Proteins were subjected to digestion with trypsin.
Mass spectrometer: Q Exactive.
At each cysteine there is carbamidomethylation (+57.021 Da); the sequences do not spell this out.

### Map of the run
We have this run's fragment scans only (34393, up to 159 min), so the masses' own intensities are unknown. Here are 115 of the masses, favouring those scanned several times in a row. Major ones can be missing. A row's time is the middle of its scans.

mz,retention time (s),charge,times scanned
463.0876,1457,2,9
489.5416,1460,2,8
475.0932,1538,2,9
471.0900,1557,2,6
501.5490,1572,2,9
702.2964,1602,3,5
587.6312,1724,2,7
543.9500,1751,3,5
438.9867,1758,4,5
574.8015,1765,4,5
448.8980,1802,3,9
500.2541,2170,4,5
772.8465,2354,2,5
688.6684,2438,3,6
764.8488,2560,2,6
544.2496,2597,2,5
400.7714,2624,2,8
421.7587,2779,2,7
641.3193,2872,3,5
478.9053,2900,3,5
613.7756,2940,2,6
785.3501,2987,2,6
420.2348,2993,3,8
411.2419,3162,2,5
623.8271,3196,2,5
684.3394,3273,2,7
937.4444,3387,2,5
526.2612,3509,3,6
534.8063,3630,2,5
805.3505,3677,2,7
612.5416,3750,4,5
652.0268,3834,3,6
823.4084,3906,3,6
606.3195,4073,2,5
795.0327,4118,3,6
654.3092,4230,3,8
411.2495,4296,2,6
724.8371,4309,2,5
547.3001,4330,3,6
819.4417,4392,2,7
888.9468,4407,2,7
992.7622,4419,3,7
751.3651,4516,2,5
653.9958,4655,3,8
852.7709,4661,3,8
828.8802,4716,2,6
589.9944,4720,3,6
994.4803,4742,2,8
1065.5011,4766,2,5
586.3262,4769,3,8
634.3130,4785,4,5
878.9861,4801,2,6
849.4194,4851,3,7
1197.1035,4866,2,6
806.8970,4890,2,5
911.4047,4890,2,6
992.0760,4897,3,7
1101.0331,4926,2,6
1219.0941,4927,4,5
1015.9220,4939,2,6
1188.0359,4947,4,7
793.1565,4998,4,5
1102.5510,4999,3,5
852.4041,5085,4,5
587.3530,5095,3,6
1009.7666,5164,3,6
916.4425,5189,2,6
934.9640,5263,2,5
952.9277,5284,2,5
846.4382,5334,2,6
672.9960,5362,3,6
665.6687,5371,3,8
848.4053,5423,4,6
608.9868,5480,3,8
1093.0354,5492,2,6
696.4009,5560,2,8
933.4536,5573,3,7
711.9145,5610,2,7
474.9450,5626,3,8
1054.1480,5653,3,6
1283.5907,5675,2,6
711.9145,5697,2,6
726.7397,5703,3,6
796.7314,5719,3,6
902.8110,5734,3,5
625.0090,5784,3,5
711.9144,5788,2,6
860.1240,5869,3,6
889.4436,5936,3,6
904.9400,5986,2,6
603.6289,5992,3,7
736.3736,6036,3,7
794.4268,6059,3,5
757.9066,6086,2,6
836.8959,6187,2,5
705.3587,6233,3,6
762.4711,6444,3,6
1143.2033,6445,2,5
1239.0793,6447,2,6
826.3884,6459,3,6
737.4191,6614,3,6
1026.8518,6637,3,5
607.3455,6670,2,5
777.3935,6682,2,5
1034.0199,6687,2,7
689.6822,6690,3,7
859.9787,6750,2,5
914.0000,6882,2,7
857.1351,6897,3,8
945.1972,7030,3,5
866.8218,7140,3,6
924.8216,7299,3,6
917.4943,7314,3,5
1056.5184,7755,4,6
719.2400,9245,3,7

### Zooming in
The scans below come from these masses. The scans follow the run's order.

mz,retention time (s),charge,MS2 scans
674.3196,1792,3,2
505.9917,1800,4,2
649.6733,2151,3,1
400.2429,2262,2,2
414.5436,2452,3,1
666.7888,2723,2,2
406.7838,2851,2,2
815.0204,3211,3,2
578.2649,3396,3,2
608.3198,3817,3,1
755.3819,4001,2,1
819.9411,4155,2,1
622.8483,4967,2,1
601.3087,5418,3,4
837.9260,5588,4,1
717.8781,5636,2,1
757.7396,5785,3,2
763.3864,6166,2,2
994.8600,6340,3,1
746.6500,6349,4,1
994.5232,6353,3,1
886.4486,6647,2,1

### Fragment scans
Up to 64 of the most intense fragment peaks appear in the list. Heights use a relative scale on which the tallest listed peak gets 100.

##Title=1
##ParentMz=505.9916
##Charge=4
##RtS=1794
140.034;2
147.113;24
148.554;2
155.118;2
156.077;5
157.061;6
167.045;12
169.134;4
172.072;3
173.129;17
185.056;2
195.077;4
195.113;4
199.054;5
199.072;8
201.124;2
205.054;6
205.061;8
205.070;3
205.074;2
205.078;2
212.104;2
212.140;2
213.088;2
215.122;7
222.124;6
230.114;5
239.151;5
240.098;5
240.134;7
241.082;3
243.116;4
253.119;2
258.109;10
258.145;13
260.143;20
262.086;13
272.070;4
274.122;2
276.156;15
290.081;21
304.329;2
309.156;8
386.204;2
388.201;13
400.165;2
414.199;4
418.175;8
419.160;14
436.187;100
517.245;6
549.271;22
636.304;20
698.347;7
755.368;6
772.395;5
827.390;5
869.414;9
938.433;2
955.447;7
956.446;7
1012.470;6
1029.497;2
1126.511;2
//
Proposed sequence: MKQEPVRTEDGNSICEK - 99%
Marked peaks:
m/z 147.11: y(1)
m/z 172.07: internal GN
m/z 173.13: internal SI-CO
m/z 201.12: internal SI
m/z 230.11: internal QE-CO
m/z 240.10: internal QE-H2O
m/z 243.12: b(2)-NH3
m/z 258.11: internal QE
m/z 258.15: y(2)-H2O
m/z 260.14: b(2)
m/z 262.09: internal CE-CO
m/z 272.07: internal CE-H2O
m/z 274.12: internal IC
m/z 276.16: y(2)
m/z 290.08: internal CE
m/z 386.20: internal KQE
m/z 388.20: b(3)
m/z 418.18: y(3)-H2O
m/z 419.16: y(3)-NH3
m/z 436.19: y(3)
m/z 517.25: b(4)
m/z 549.27: y(4)
m/z 636.30: y(5)
m/z 698.35: internal PVRTED

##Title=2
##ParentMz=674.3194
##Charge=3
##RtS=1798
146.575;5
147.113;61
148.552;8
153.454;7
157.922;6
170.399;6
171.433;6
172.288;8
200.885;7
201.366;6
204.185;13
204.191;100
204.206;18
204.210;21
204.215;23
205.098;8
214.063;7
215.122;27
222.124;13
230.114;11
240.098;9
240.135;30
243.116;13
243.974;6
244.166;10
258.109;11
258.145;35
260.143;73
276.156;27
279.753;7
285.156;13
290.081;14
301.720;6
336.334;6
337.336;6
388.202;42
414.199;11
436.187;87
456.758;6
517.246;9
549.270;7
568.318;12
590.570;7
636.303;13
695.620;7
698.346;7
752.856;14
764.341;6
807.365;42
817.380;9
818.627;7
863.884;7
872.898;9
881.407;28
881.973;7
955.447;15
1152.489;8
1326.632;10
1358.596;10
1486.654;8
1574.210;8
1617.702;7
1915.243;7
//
The same neutral mass as scan 1, at another charge and at about the same time. The peaks in common include that scan's b(2), b(3), b(4), y(1), y(2), y(3), y(4) and y(5).
Proposed sequence: MKQEPVRTEDGNSICEK - 99%
Marked peaks:
m/z 147.11: y(1)
m/z 230.11: internal QE-CO
m/z 240.10: internal QE-H2O
m/z 243.12: b(2)-NH3
m/z 258.11: internal QE
m/z 258.15: y(2)-H2O
m/z 260.14: b(2)
m/z 276.16: y(2)
m/z 290.08: internal CE
m/z 388.20: b(3)
m/z 436.19: y(3)
m/z 517.25: b(4)
m/z 549.27: y(4)
m/z 636.30: y(5)
m/z 698.35: internal PVRTED
m/z 752.86: y(13)++
m/z 807.37: y(7)
m/z 817.38: y(14)++
m/z 872.90: y(15)-NH3++
m/z 881.41: y(15)++
m/z 1152.49: y(10)

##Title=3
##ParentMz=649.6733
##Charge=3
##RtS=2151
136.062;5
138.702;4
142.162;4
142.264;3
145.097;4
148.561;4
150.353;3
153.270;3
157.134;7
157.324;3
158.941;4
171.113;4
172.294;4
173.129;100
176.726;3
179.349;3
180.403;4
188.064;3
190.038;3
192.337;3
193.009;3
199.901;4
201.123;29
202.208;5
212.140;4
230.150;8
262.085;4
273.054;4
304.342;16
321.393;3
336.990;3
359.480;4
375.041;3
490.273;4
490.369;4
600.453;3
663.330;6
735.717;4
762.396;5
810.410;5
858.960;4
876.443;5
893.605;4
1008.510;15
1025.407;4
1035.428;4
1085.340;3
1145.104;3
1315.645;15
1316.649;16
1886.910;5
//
Proposed sequence: TVTTTKPNVENVGQTTEK - 90%
Marked peaks:
m/z 173.13: a(2)
m/z 201.12: b(2)
m/z 212.14: internal TK-H2O
m/z 230.15: internal TK
m/z 663.33: y(6)
m/z 762.40: y(7)
m/z 876.44: y(8)
m/z 1315.65: y(12)
m/z 1316.65: y(12) isotope

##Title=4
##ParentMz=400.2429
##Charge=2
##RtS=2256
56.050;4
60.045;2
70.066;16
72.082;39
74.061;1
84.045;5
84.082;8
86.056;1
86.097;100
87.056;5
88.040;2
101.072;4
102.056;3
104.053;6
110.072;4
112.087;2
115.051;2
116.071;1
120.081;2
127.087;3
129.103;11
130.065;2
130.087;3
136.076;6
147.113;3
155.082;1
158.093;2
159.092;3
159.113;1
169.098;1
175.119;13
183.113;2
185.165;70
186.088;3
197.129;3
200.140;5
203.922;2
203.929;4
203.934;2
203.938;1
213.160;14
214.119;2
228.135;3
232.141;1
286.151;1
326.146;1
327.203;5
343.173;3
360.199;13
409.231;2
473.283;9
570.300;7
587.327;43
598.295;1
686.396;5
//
Proposed sequence: LVNLGQR - 85%
Marked peaks:
m/z 72.08: immonium V
m/z 84.05: immonium Q-NH3
m/z 86.10: immonium L/I
m/z 87.06: immonium N
m/z 101.07: immonium Q
m/z 112.09: immonium R-NH3
m/z 158.09: y(1)-NH3
m/z 175.12: y(1)
m/z 185.17: a(2)
m/z 186.09: internal GQ
m/z 200.14: internal NL-CO
m/z 213.16: b(2)
m/z 214.12: internal VN
m/z 228.14: internal NL
m/z 286.15: y(2)-NH3
m/z 327.20: b(3)
m/z 343.17: y(3)-NH3
m/z 360.20: y(3)
m/z 473.28: y(4)
m/z 570.30: y(5)-NH3
m/z 587.33: y(5)
m/z 686.40: y(6)

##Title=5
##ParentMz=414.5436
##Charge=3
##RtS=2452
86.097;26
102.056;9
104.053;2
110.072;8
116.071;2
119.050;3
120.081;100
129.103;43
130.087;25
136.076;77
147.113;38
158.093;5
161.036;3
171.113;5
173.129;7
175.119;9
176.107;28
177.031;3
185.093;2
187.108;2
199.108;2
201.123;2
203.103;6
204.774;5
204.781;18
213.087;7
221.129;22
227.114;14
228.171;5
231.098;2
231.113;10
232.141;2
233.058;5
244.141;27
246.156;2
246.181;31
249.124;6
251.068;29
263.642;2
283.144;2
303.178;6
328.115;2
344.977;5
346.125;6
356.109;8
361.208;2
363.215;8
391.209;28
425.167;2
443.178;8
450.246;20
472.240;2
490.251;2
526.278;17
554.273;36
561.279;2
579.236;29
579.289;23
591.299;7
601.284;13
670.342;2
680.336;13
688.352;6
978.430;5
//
Proposed sequence: SRFYPTEDVK - 99%
Marked peaks:
m/z 102.06: immonium E
m/z 120.08: immonium F
m/z 129.10: y(1)-H2O
m/z 130.09: y(1)-NH3
m/z 136.08: immonium Y
m/z 147.11: y(1)
m/z 171.11: internal PT-CO
m/z 199.11: internal PT
m/z 203.10: internal TE-CO
m/z 213.09: internal TE-H2O
m/z 227.11: b(2)-NH3
m/z 228.17: y(2)-H2O
m/z 231.10: internal TE
m/z 244.14: b(2)
m/z 246.18: y(2)
m/z 328.12: internal TED-H2O
m/z 346.13: internal TED
m/z 361.21: y(3)
m/z 363.22: a(3)
m/z 391.21: b(3)
m/z 443.18: internal PTED
m/z 472.24: y(4)-H2O
m/z 490.25: y(4)
m/z 526.28: a(4)
m/z 554.27: b(4)
m/z 591.30: y(5)
m/z 670.34: y(6)-H2O
m/z 688.35: y(6)
m/z 978.43: b(8)-H2O

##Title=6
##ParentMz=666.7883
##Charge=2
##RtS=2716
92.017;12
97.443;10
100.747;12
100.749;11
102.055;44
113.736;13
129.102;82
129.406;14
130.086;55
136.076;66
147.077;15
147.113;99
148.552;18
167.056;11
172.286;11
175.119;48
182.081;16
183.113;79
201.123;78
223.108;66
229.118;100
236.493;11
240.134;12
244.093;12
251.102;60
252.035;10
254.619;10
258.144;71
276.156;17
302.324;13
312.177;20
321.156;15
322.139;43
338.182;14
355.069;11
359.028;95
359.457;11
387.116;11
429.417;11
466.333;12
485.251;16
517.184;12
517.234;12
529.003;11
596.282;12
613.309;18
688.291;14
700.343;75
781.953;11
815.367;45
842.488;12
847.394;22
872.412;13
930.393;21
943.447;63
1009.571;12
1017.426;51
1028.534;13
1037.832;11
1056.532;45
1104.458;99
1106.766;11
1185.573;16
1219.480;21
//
Proposed sequence: LDSSDDSQFYR - 99%
Marked peaks:
m/z 136.08: immonium Y
m/z 175.12: y(1)
m/z 201.12: a(2)
m/z 229.12: b(2)
m/z 321.16: y(2)-NH3
m/z 338.18: y(2)
m/z 485.25: y(3)
m/z 596.28: y(4)-NH3
m/z 613.31: y(4)
m/z 700.34: y(5)
m/z 815.37: y(6)
m/z 930.39: y(7)
m/z 1017.43: y(8)
m/z 1104.46: y(9)
m/z 1219.48: y(10)

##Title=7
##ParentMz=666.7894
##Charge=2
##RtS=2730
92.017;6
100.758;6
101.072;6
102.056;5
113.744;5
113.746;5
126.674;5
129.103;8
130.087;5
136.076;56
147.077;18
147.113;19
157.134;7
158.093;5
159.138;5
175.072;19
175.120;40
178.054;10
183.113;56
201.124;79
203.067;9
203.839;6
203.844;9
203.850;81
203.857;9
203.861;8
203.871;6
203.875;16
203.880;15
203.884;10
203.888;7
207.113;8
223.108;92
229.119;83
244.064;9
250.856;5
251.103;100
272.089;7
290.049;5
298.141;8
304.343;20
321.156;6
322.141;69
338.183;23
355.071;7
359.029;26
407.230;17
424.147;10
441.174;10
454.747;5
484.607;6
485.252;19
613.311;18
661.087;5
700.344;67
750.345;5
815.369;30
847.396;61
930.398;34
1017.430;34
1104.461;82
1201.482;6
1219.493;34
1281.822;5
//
Same precursor as scan 6 and at about the same time. The peaks in common include scan 6's y(3), y(4), y(5), y(6), y(7), y(8), y(9) and y(10).
Proposed sequence: LDSSDDSQFYR - 99%
Marked peaks:
m/z 101.07: immonium Q
m/z 136.08: immonium Y
m/z 147.08: internal SS-CO
m/z 158.09: y(1)-NH3
m/z 175.07: internal SS
m/z 175.12: y(1)
m/z 201.12: a(2)
m/z 203.07: internal DS
m/z 229.12: b(2)
m/z 298.14: b(3)-H2O
m/z 321.16: y(2)-NH3
m/z 338.18: y(2)
m/z 485.25: y(3)
m/z 613.31: y(4)
m/z 700.34: y(5)
m/z 815.37: y(6)
m/z 930.40: y(7)
m/z 1017.43: y(8)
m/z 1104.46: y(9)
m/z 1201.48: y(10)-H2O
m/z 1219.49: y(10)

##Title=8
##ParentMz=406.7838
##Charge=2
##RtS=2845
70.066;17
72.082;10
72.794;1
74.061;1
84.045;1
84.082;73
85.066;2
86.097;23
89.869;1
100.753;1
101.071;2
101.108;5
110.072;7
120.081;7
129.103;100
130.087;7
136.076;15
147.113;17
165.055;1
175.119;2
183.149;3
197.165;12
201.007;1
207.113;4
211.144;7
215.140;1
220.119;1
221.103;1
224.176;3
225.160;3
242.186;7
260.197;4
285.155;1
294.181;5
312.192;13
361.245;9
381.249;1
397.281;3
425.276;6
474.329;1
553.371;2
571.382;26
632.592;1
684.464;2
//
Proposed sequence: KLITPLK - 30%; alternatively KILTPIK - 30%
Mass alone cannot separate the I and L versions.
Marked peaks, assuming the first:
m/z 70.07: immonium P
m/z 74.06: immonium T
m/z 84.08: immonium K-NH3
m/z 86.10: immonium L/I
m/z 101.11: a(1)
m/z 129.10: y(1)-H2O
m/z 130.09: y(1)-NH3
m/z 147.11: y(1)
m/z 224.18: b(2)-H2O
m/z 225.16: b(2)-NH3
m/z 242.19: b(2)
m/z 260.20: y(2)
m/z 294.18: internal ITP-H2O
m/z 312.19: internal ITP
m/z 425.28: internal LITP
m/z 553.37: b(5)
m/z 571.38: y(5)
m/z 684.46: y(6)

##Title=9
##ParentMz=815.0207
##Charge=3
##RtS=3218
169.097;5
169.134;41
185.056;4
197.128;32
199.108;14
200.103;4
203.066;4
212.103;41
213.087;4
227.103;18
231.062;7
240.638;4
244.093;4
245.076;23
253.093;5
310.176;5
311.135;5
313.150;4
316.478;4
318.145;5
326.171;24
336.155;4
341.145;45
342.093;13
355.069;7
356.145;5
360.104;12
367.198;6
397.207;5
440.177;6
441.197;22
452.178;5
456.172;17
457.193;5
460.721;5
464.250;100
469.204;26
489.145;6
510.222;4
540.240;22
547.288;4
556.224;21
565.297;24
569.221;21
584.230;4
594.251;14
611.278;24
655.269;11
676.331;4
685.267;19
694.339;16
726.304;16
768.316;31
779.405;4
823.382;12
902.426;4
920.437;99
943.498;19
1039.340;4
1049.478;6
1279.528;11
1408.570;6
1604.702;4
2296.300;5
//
Proposed sequence: [Acetyl]-ADPNEQAAPVEDDEPEETPGYK - 99%
Marked peaks:
m/z 310.18: y(2)
m/z 318.15: internal PGY
m/z 326.17: internal PVE
m/z 341.15: internal PNE
m/z 342.09: internal EDD-H2O
m/z 356.15: internal EPE
m/z 360.10: internal EDD
m/z 367.20: y(3)
m/z 397.21: internal APVE
m/z 440.18: b(4)
m/z 441.20: internal PVED
m/z 456.17: internal DPNE
m/z 457.19: internal PEET
m/z 460.72: y(8)++
m/z 464.25: y(4)
m/z 469.20: internal PNEQ
m/z 489.15: internal EDDE
m/z 540.24: internal PNEQA
m/z 547.29: y(5)-H2O
m/z 556.22: internal PVEDD
m/z 565.30: y(5)
m/z 569.22: b(5)
m/z 611.28: internal PNEQAA
m/z 676.33: y(6)-H2O
m/z 685.27: internal PVEDDE
m/z 694.34: y(6)
m/z 768.32: b(7)
m/z 823.38: y(7)
m/z 902.43: y(8)-H2O
m/z 920.44: y(8)
m/z 1049.48: y(9)
m/z 1408.57: y(12)
m/z 1604.70: y(14)

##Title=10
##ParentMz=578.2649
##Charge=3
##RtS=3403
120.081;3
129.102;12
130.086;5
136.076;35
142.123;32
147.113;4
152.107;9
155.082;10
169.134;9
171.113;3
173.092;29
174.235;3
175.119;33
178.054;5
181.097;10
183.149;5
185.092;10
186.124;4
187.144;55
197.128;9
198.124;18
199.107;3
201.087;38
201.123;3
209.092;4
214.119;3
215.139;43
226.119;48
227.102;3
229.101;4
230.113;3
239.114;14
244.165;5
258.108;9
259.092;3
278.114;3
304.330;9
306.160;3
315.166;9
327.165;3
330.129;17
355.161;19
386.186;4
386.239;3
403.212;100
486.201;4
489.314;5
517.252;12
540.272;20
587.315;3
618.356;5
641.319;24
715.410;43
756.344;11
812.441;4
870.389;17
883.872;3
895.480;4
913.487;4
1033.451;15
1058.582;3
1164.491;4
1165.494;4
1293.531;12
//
Proposed sequence: ITPQEMYNDTHPMR - 99%
Marked peaks:
m/z 136.08: immonium Y
m/z 171.11: internal TP-CO
m/z 175.12: y(1)
m/z 181.10: internal TP-H2O
m/z 187.14: a(2)
m/z 197.13: b(2)-H2O
m/z 198.12: internal PQ-CO
m/z 199.11: internal TP
m/z 215.14: b(2)
m/z 226.12: internal PQ
m/z 229.10: internal PM
m/z 230.11: internal QE-CO
m/z 239.11: internal TH
m/z 258.11: internal QE
m/z 278.11: internal YN
m/z 306.16: y(2)
m/z 327.17: internal TPQ
m/z 355.16: internal PQE
m/z 386.19: y(3)-NH3
m/z 403.21: y(3)
m/z 486.20: internal PQEM
m/z 540.27: y(4)
m/z 641.32: y(5)
m/z 756.34: y(6)
m/z 870.39: y(7)
m/z 1033.45: y(8)
m/z 1164.49: y(9)
m/z 1165.49: y(9) isotope
m/z 1293.53: y(10)

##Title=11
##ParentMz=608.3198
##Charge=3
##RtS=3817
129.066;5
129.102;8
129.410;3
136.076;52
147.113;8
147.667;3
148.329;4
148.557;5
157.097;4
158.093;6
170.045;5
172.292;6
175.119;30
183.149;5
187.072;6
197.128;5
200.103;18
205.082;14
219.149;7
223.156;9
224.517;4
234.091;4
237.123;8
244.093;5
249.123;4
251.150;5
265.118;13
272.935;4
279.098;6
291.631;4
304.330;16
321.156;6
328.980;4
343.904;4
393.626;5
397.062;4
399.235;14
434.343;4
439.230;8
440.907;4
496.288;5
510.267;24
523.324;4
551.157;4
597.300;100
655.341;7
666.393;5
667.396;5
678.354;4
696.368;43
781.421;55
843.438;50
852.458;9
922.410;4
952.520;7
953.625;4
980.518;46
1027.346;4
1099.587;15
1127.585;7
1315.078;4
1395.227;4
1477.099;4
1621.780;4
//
Proposed sequence: LREPLGDAQFVSATYR - 99%
Marked peaks:
m/z 136.08: immonium Y
m/z 158.09: y(1)-NH3
m/z 175.12: y(1)
m/z 187.07: internal DA
m/z 200.10: internal AQ
m/z 237.12: internal TY-CO
m/z 244.09: internal GDA
m/z 265.12: internal TY
m/z 321.16: y(2)-NH3
m/z 399.24: b(3)
m/z 439.23: y(3)
m/z 496.29: b(4)
m/z 510.27: y(4)
m/z 597.30: y(5)
m/z 666.39: b(6)
m/z 678.35: y(6)-H2O
m/z 696.37: y(6)
m/z 781.42: b(7)
m/z 843.44: y(7)
m/z 852.46: b(8)
m/z 952.52: a(9)
m/z 980.52: b(9)
m/z 1099.59: a(10)
m/z 1127.59: b(10)

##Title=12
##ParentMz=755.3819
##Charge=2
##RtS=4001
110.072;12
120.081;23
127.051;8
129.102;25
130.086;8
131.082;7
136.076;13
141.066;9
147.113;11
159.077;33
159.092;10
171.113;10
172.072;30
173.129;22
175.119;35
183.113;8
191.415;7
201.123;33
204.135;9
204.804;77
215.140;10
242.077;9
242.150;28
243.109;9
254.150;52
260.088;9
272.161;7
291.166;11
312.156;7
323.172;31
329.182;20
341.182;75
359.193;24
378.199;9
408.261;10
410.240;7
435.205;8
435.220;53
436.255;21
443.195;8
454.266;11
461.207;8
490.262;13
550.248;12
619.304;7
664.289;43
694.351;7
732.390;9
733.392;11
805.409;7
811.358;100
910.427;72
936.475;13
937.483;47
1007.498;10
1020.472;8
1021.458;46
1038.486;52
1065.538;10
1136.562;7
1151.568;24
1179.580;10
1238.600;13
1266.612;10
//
Proposed sequence: GTLSIQVFNDGSSGK - 99%
Marked peaks:
m/z 120.08: immonium F
m/z 129.10: y(1)-H2O
m/z 130.09: y(1)-NH3
m/z 131.08: a(2)
m/z 141.07: b(2)-H2O
m/z 147.11: y(1)
m/z 159.08: b(2)
m/z 173.13: internal LS-CO
m/z 183.11: internal LS-H2O
m/z 201.12: internal LS
m/z 204.14: y(2)
m/z 215.14: internal TL
m/z 242.08: internal DGS-H2O
m/z 242.15: internal IQ
m/z 254.15: b(3)-H2O
m/z 260.09: internal DGS
m/z 272.16: b(3)
m/z 291.17: y(3)
m/z 329.18: internal SIQ
m/z 341.18: b(4)-H2O
m/z 359.19: b(4)
m/z 378.20: y(4)
m/z 435.22: y(5)
m/z 454.27: b(5)-H2O
m/z 550.25: y(6)
m/z 664.29: y(7)
m/z 811.36: y(8)
m/z 910.43: y(9)
m/z 1020.47: y(10)-H2O
m/z 1021.46: y(10)-NH3
m/z 1038.49: y(10)
m/z 1151.57: y(11)
m/z 1238.60: y(12)

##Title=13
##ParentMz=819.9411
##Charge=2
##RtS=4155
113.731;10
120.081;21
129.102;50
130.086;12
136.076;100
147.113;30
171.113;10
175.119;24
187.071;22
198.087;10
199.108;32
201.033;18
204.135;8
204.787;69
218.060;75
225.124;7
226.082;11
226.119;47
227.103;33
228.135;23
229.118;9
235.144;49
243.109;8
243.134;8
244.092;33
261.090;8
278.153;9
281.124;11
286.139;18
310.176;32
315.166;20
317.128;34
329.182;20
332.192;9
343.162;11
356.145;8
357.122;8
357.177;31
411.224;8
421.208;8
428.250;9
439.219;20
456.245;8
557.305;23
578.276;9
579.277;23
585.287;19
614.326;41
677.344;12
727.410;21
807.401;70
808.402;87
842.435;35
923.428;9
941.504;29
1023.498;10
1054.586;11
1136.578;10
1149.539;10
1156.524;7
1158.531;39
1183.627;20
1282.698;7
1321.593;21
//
Proposed sequence: LGGEVELVDLGPQQGK - 99%
Marked peaks:
m/z 129.10: y(1)-H2O
m/z 130.09: y(1)-NH3
m/z 147.11: y(1)
m/z 171.11: b(2)
m/z 204.14: y(2)
m/z 226.08: internal GGE-H2O
m/z 228.14: b(3)
m/z 244.09: internal GGE
m/z 286.14: internal GEV
m/z 315.17: y(3)-NH3
m/z 329.18: a(4)
m/z 332.19: y(3)
m/z 343.16: internal GGEV
m/z 357.18: b(4)
m/z 428.25: a(5)
m/z 456.25: b(5)
m/z 557.31: y(5)
m/z 585.29: b(6)
m/z 614.33: y(6)
m/z 727.41: y(7)
m/z 842.44: y(8)
m/z 941.50: y(9)
m/z 1054.59: y(10)
m/z 1183.63: y(11)
m/z 1282.70: y(12)

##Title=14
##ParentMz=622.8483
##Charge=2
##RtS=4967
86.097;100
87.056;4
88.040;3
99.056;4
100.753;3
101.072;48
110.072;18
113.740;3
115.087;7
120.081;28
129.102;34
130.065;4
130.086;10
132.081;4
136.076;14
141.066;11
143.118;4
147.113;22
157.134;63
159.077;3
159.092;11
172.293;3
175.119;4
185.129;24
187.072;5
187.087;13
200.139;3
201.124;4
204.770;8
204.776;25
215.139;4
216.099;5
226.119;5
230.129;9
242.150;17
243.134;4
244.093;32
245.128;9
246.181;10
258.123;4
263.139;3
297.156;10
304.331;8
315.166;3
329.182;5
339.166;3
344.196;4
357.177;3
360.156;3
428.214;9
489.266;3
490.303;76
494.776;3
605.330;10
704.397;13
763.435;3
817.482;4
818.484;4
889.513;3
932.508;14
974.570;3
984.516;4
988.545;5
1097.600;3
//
Proposed sequence: ALQDIVDPFVK - 99%
Marked peaks:
m/z 86.10: immonium L/I
m/z 88.04: immonium D
m/z 101.07: immonium Q
m/z 120.08: immonium F
m/z 129.10: y(1)-H2O
m/z 130.09: y(1)-NH3
m/z 147.11: y(1)
m/z 157.13: a(2)
m/z 185.13: b(2)
m/z 216.10: internal QD-CO
m/z 242.15: internal LQ
m/z 244.09: internal QD
m/z 245.13: internal PF
m/z 246.18: y(2)
m/z 344.20: internal PFV
m/z 357.18: internal LQD
m/z 360.16: internal DPF
m/z 428.21: b(4)
m/z 490.30: y(4)
m/z 605.33: y(5)
m/z 704.40: y(6)
m/z 817.48: y(7)
m/z 932.51: y(8)

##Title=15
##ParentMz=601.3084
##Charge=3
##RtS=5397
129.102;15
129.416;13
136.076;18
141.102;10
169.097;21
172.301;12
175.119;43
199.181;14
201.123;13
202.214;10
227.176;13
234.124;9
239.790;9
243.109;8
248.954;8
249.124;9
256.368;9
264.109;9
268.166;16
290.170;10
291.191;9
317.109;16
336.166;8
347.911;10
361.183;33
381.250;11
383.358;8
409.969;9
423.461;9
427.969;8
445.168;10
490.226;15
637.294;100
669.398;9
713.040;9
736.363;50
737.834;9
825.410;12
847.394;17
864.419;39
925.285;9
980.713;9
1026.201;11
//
Proposed sequence: SDNQPAVLIQVFEGER - 99%
Marked peaks:
m/z 141.10: internal PA-CO
m/z 169.10: internal PA
m/z 175.12: y(1)
m/z 199.18: internal LI-CO
m/z 227.18: internal LI
m/z 243.11: internal NQ
m/z 268.17: internal PAV
m/z 317.11: b(3)
m/z 361.18: y(3)
m/z 381.25: internal PAVL
m/z 445.17: b(4)
m/z 490.23: y(4)
m/z 637.29: y(5)
m/z 736.36: y(6)
m/z 825.41: b(8)
m/z 847.39: y(7)-NH3
m/z 864.42: y(7)

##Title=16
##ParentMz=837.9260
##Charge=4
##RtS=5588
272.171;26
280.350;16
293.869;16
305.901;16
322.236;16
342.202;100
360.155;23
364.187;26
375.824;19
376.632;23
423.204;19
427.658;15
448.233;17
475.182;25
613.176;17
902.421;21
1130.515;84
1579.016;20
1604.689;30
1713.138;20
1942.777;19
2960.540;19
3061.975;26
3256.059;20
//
Proposed sequence: IDILNTLGADVRPVPAVPFDDPMNYNHQAR - 60%
Marked peaks:
m/z 342.20: b(3)
m/z 360.16: internal PFD
m/z 475.18: internal PFDD
m/z 902.42: y(7)
m/z 1130.52: y(9)
m/z 1604.69: y(13)

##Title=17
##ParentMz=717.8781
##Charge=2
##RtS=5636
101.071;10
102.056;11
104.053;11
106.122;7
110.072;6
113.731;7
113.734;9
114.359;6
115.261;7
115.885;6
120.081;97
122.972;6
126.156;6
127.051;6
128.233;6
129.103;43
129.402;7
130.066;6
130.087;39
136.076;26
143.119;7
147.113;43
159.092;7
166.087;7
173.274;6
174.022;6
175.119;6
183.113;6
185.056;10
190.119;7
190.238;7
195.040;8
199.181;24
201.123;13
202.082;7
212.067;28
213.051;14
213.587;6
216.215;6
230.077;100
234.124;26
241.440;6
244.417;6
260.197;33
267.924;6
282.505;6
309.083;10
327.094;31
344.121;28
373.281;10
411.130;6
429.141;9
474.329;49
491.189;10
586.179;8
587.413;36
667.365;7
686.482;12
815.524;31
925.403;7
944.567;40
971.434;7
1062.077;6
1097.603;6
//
Proposed sequence: DNNFEEVITLIK - 99%
Marked peaks:
m/z 102.06: immonium E
m/z 120.08: immonium F
m/z 129.10: y(1)-H2O
m/z 130.09: y(1)-NH3
m/z 147.11: y(1)
m/z 202.08: a(2)
m/z 212.07: b(2)-H2O
m/z 213.05: b(2)-NH3
m/z 230.08: b(2)
m/z 260.20: y(2)
m/z 327.09: b(3)-NH3
m/z 344.12: b(3)
m/z 373.28: y(3)
m/z 474.33: y(4)
m/z 491.19: b(4)
m/z 587.41: y(5)
m/z 686.48: y(6)
m/z 815.52: y(7)
m/z 944.57: y(8)

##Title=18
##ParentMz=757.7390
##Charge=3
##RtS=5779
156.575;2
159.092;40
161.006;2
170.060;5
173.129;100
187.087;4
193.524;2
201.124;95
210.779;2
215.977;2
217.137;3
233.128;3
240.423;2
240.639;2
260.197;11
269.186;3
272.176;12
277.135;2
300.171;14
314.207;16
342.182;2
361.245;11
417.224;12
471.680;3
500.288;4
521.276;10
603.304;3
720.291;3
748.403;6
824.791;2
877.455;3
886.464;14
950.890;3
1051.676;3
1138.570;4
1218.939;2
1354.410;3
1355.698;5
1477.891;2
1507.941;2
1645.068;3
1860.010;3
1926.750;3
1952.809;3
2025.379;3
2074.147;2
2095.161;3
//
Proposed sequence: TVIWPYRPSLYFNLCTLK - 90%
Marked peaks:
m/z 159.09: immonium W
m/z 173.13: a(2)
m/z 201.12: b(2)
m/z 260.20: y(2)
m/z 272.18: internal IW-CO
m/z 300.17: internal IW
m/z 314.21: b(3)
m/z 361.25: y(3)
m/z 417.22: internal PYR
m/z 500.29: b(4)
m/z 521.28: y(4)
m/z 603.30: internal WPYR
m/z 748.40: y(6)
m/z 877.46: y(7)-H2O
m/z 886.46: y(14)++
m/z 1355.70: y(11)

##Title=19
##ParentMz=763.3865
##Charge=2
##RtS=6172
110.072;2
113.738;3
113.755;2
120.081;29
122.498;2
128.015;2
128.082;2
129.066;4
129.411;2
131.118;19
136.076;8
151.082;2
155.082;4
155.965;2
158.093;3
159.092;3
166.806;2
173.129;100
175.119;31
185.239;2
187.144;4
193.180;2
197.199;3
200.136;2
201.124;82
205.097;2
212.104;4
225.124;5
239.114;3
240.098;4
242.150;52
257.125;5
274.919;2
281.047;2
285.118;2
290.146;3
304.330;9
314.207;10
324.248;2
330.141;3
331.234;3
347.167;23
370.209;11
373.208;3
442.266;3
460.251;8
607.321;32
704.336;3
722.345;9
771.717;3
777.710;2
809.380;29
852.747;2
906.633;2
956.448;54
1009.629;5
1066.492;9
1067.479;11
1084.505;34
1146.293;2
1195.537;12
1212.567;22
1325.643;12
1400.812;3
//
Proposed sequence: SILQQFSDFLGDR - 99%
Marked peaks:
m/z 120.08: immonium F
m/z 158.09: y(1)-NH3
m/z 173.13: a(2)
m/z 175.12: y(1)
m/z 201.12: b(2)
m/z 242.15: internal LQ
m/z 257.13: internal QQ
m/z 290.15: y(2)
m/z 314.21: b(3)
m/z 330.14: y(3)-NH3
m/z 347.17: y(3)
m/z 370.21: internal LQQ
m/z 442.27: b(4)
m/z 460.25: y(4)
m/z 607.32: y(5)
m/z 704.34: y(6)-H2O
m/z 722.35: y(6)
m/z 809.38: y(7)
m/z 956.45: y(8)
m/z 1066.49: y(9)-H2O
m/z 1067.48: y(9)-NH3
m/z 1084.51: y(9)
m/z 1195.54: y(10)-NH3
m/z 1212.57: y(10)
m/z 1325.64: y(11)

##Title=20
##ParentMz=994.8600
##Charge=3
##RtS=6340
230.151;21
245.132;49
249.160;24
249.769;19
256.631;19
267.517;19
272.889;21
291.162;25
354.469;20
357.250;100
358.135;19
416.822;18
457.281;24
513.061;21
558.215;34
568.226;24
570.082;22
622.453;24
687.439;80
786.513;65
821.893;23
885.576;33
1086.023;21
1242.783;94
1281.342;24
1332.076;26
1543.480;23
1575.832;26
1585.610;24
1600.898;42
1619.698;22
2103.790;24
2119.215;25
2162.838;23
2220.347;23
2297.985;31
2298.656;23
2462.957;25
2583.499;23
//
Proposed sequence: LMYCLWTTIAQDQDPFIVVTTKPLK isolated at M+1 - 90%
Marked peaks:
m/z 230.15: internal TK
m/z 245.13: b(2)
m/z 357.25: y(3)
m/z 457.28: internal PFIV
m/z 568.23: b(4)
m/z 687.44: y(6)
m/z 786.51: y(7)
m/z 885.58: y(8)
m/z 1242.78: y(11)
m/z 1600.90: y(14)

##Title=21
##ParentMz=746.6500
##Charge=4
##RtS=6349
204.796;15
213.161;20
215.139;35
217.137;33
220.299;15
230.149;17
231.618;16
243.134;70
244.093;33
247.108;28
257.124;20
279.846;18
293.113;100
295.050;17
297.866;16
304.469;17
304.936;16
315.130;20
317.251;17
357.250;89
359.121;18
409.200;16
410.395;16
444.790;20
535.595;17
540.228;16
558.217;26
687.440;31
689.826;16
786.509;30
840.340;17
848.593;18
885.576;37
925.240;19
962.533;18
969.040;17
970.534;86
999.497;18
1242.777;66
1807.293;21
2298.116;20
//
Proposed sequence: LMYCLWTTIAQDQDPFIVVTTKPLK isolated at M+2 - 60%
Marked peaks:
m/z 217.14: a(2)
m/z 315.13: internal AQD
m/z 357.25: y(3)
m/z 359.12: internal DQD
m/z 687.44: y(6)
m/z 786.51: y(7)
m/z 885.58: y(8)
m/z 1242.78: y(11)

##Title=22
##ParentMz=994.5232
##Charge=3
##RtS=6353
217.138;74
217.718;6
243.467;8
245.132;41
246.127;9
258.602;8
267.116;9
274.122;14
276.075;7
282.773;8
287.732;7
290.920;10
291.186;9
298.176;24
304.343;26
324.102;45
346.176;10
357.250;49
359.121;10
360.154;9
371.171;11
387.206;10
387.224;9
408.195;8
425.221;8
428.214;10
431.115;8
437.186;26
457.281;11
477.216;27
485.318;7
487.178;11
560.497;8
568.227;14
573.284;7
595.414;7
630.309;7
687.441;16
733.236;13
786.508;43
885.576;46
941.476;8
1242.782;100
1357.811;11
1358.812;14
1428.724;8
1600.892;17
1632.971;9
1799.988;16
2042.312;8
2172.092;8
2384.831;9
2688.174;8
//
Proposed sequence: LMYCLWTTIAQDQDPFIVVTTKPLK - 90%
Marked peaks:
m/z 217.14: a(2)
m/z 245.13: b(2)
m/z 246.13: internal CL-CO
m/z 274.12: internal CL
m/z 324.10: internal YC
m/z 357.25: y(3)
m/z 359.12: internal DQD
m/z 360.15: internal DPF
m/z 387.22: internal TTIA
m/z 408.20: b(3)
m/z 428.21: internal IAQD
m/z 437.19: internal YCL
m/z 457.28: internal PFIV
m/z 487.18: internal QDQD
m/z 568.23: b(4)
m/z 687.44: y(6)
m/z 786.51: y(7)
m/z 885.58: y(8)
m/z 1242.78: y(11)
m/z 1357.81: y(12)
m/z 1358.81: y(12) isotope
m/z 1600.89: y(14)
m/z 1799.99: y(16)

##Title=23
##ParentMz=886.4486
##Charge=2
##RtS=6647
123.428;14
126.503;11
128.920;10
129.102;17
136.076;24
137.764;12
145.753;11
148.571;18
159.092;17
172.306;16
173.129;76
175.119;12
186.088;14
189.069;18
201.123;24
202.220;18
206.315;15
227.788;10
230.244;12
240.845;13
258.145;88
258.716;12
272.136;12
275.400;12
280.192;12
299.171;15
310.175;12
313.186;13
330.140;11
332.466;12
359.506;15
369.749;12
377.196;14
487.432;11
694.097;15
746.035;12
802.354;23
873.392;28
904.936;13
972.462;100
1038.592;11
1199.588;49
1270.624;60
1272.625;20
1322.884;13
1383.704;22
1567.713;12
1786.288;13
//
Proposed sequence: TVGMLANIVAFYDMAR - 99%
Marked peaks:
m/z 136.08: immonium Y
m/z 173.13: a(2)
m/z 175.12: y(1)
m/z 186.09: internal AN
m/z 189.07: internal GM
m/z 201.12: b(2)
m/z 258.15: b(3)
m/z 299.17: internal LAN
m/z 377.20: y(3)
m/z 802.35: y(6)
m/z 873.39: y(7)
m/z 972.46: y(8)
m/z 1199.59: y(10)
m/z 1270.62: y(11)
m/z 1383.70: y(12)

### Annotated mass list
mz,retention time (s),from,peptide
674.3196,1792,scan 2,MKQEPVRTEDGNSICEK
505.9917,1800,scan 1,MKQEPVRTEDGNSICEK
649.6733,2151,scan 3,TVTTTKPNVENVGQTTEK
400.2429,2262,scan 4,LVNLGQR
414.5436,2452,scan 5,SRFYPTEDVK
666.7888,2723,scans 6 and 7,LDSSDDSQFYR
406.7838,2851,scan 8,KLITPLK (only a guess)
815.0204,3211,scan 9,[Acetyl]-ADPNEQAAPVEDDEPEETPGYK
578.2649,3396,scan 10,ITPQEMYNDTHPMR
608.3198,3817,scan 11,LREPLGDAQFVSATYR
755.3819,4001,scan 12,GTLSIQVFNDGSSGK
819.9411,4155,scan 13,LGGEVELVDLGPQQGK
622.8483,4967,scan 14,ALQDIVDPFVK
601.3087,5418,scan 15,SDNQPAVLIQVFEGER
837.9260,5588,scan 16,IDILNTLGADVRPVPAVPFDDPMNYNHQAR (uncertain)
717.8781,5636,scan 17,DNNFEEVITLIK
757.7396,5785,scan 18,TVIWPYRPSLYFNLCTLK
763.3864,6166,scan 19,SILQQFSDFLGDR
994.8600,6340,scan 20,LMYCLWTTIAQDQDPFIVVTTKPLK isolated at M+1
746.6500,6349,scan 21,LMYCLWTTIAQDQDPFIVVTTKPLK isolated at M+2 (uncertain)
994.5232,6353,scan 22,LMYCLWTTIAQDQDPFIVVTTKPLK
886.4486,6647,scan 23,TVGMLANIVAFYDMAR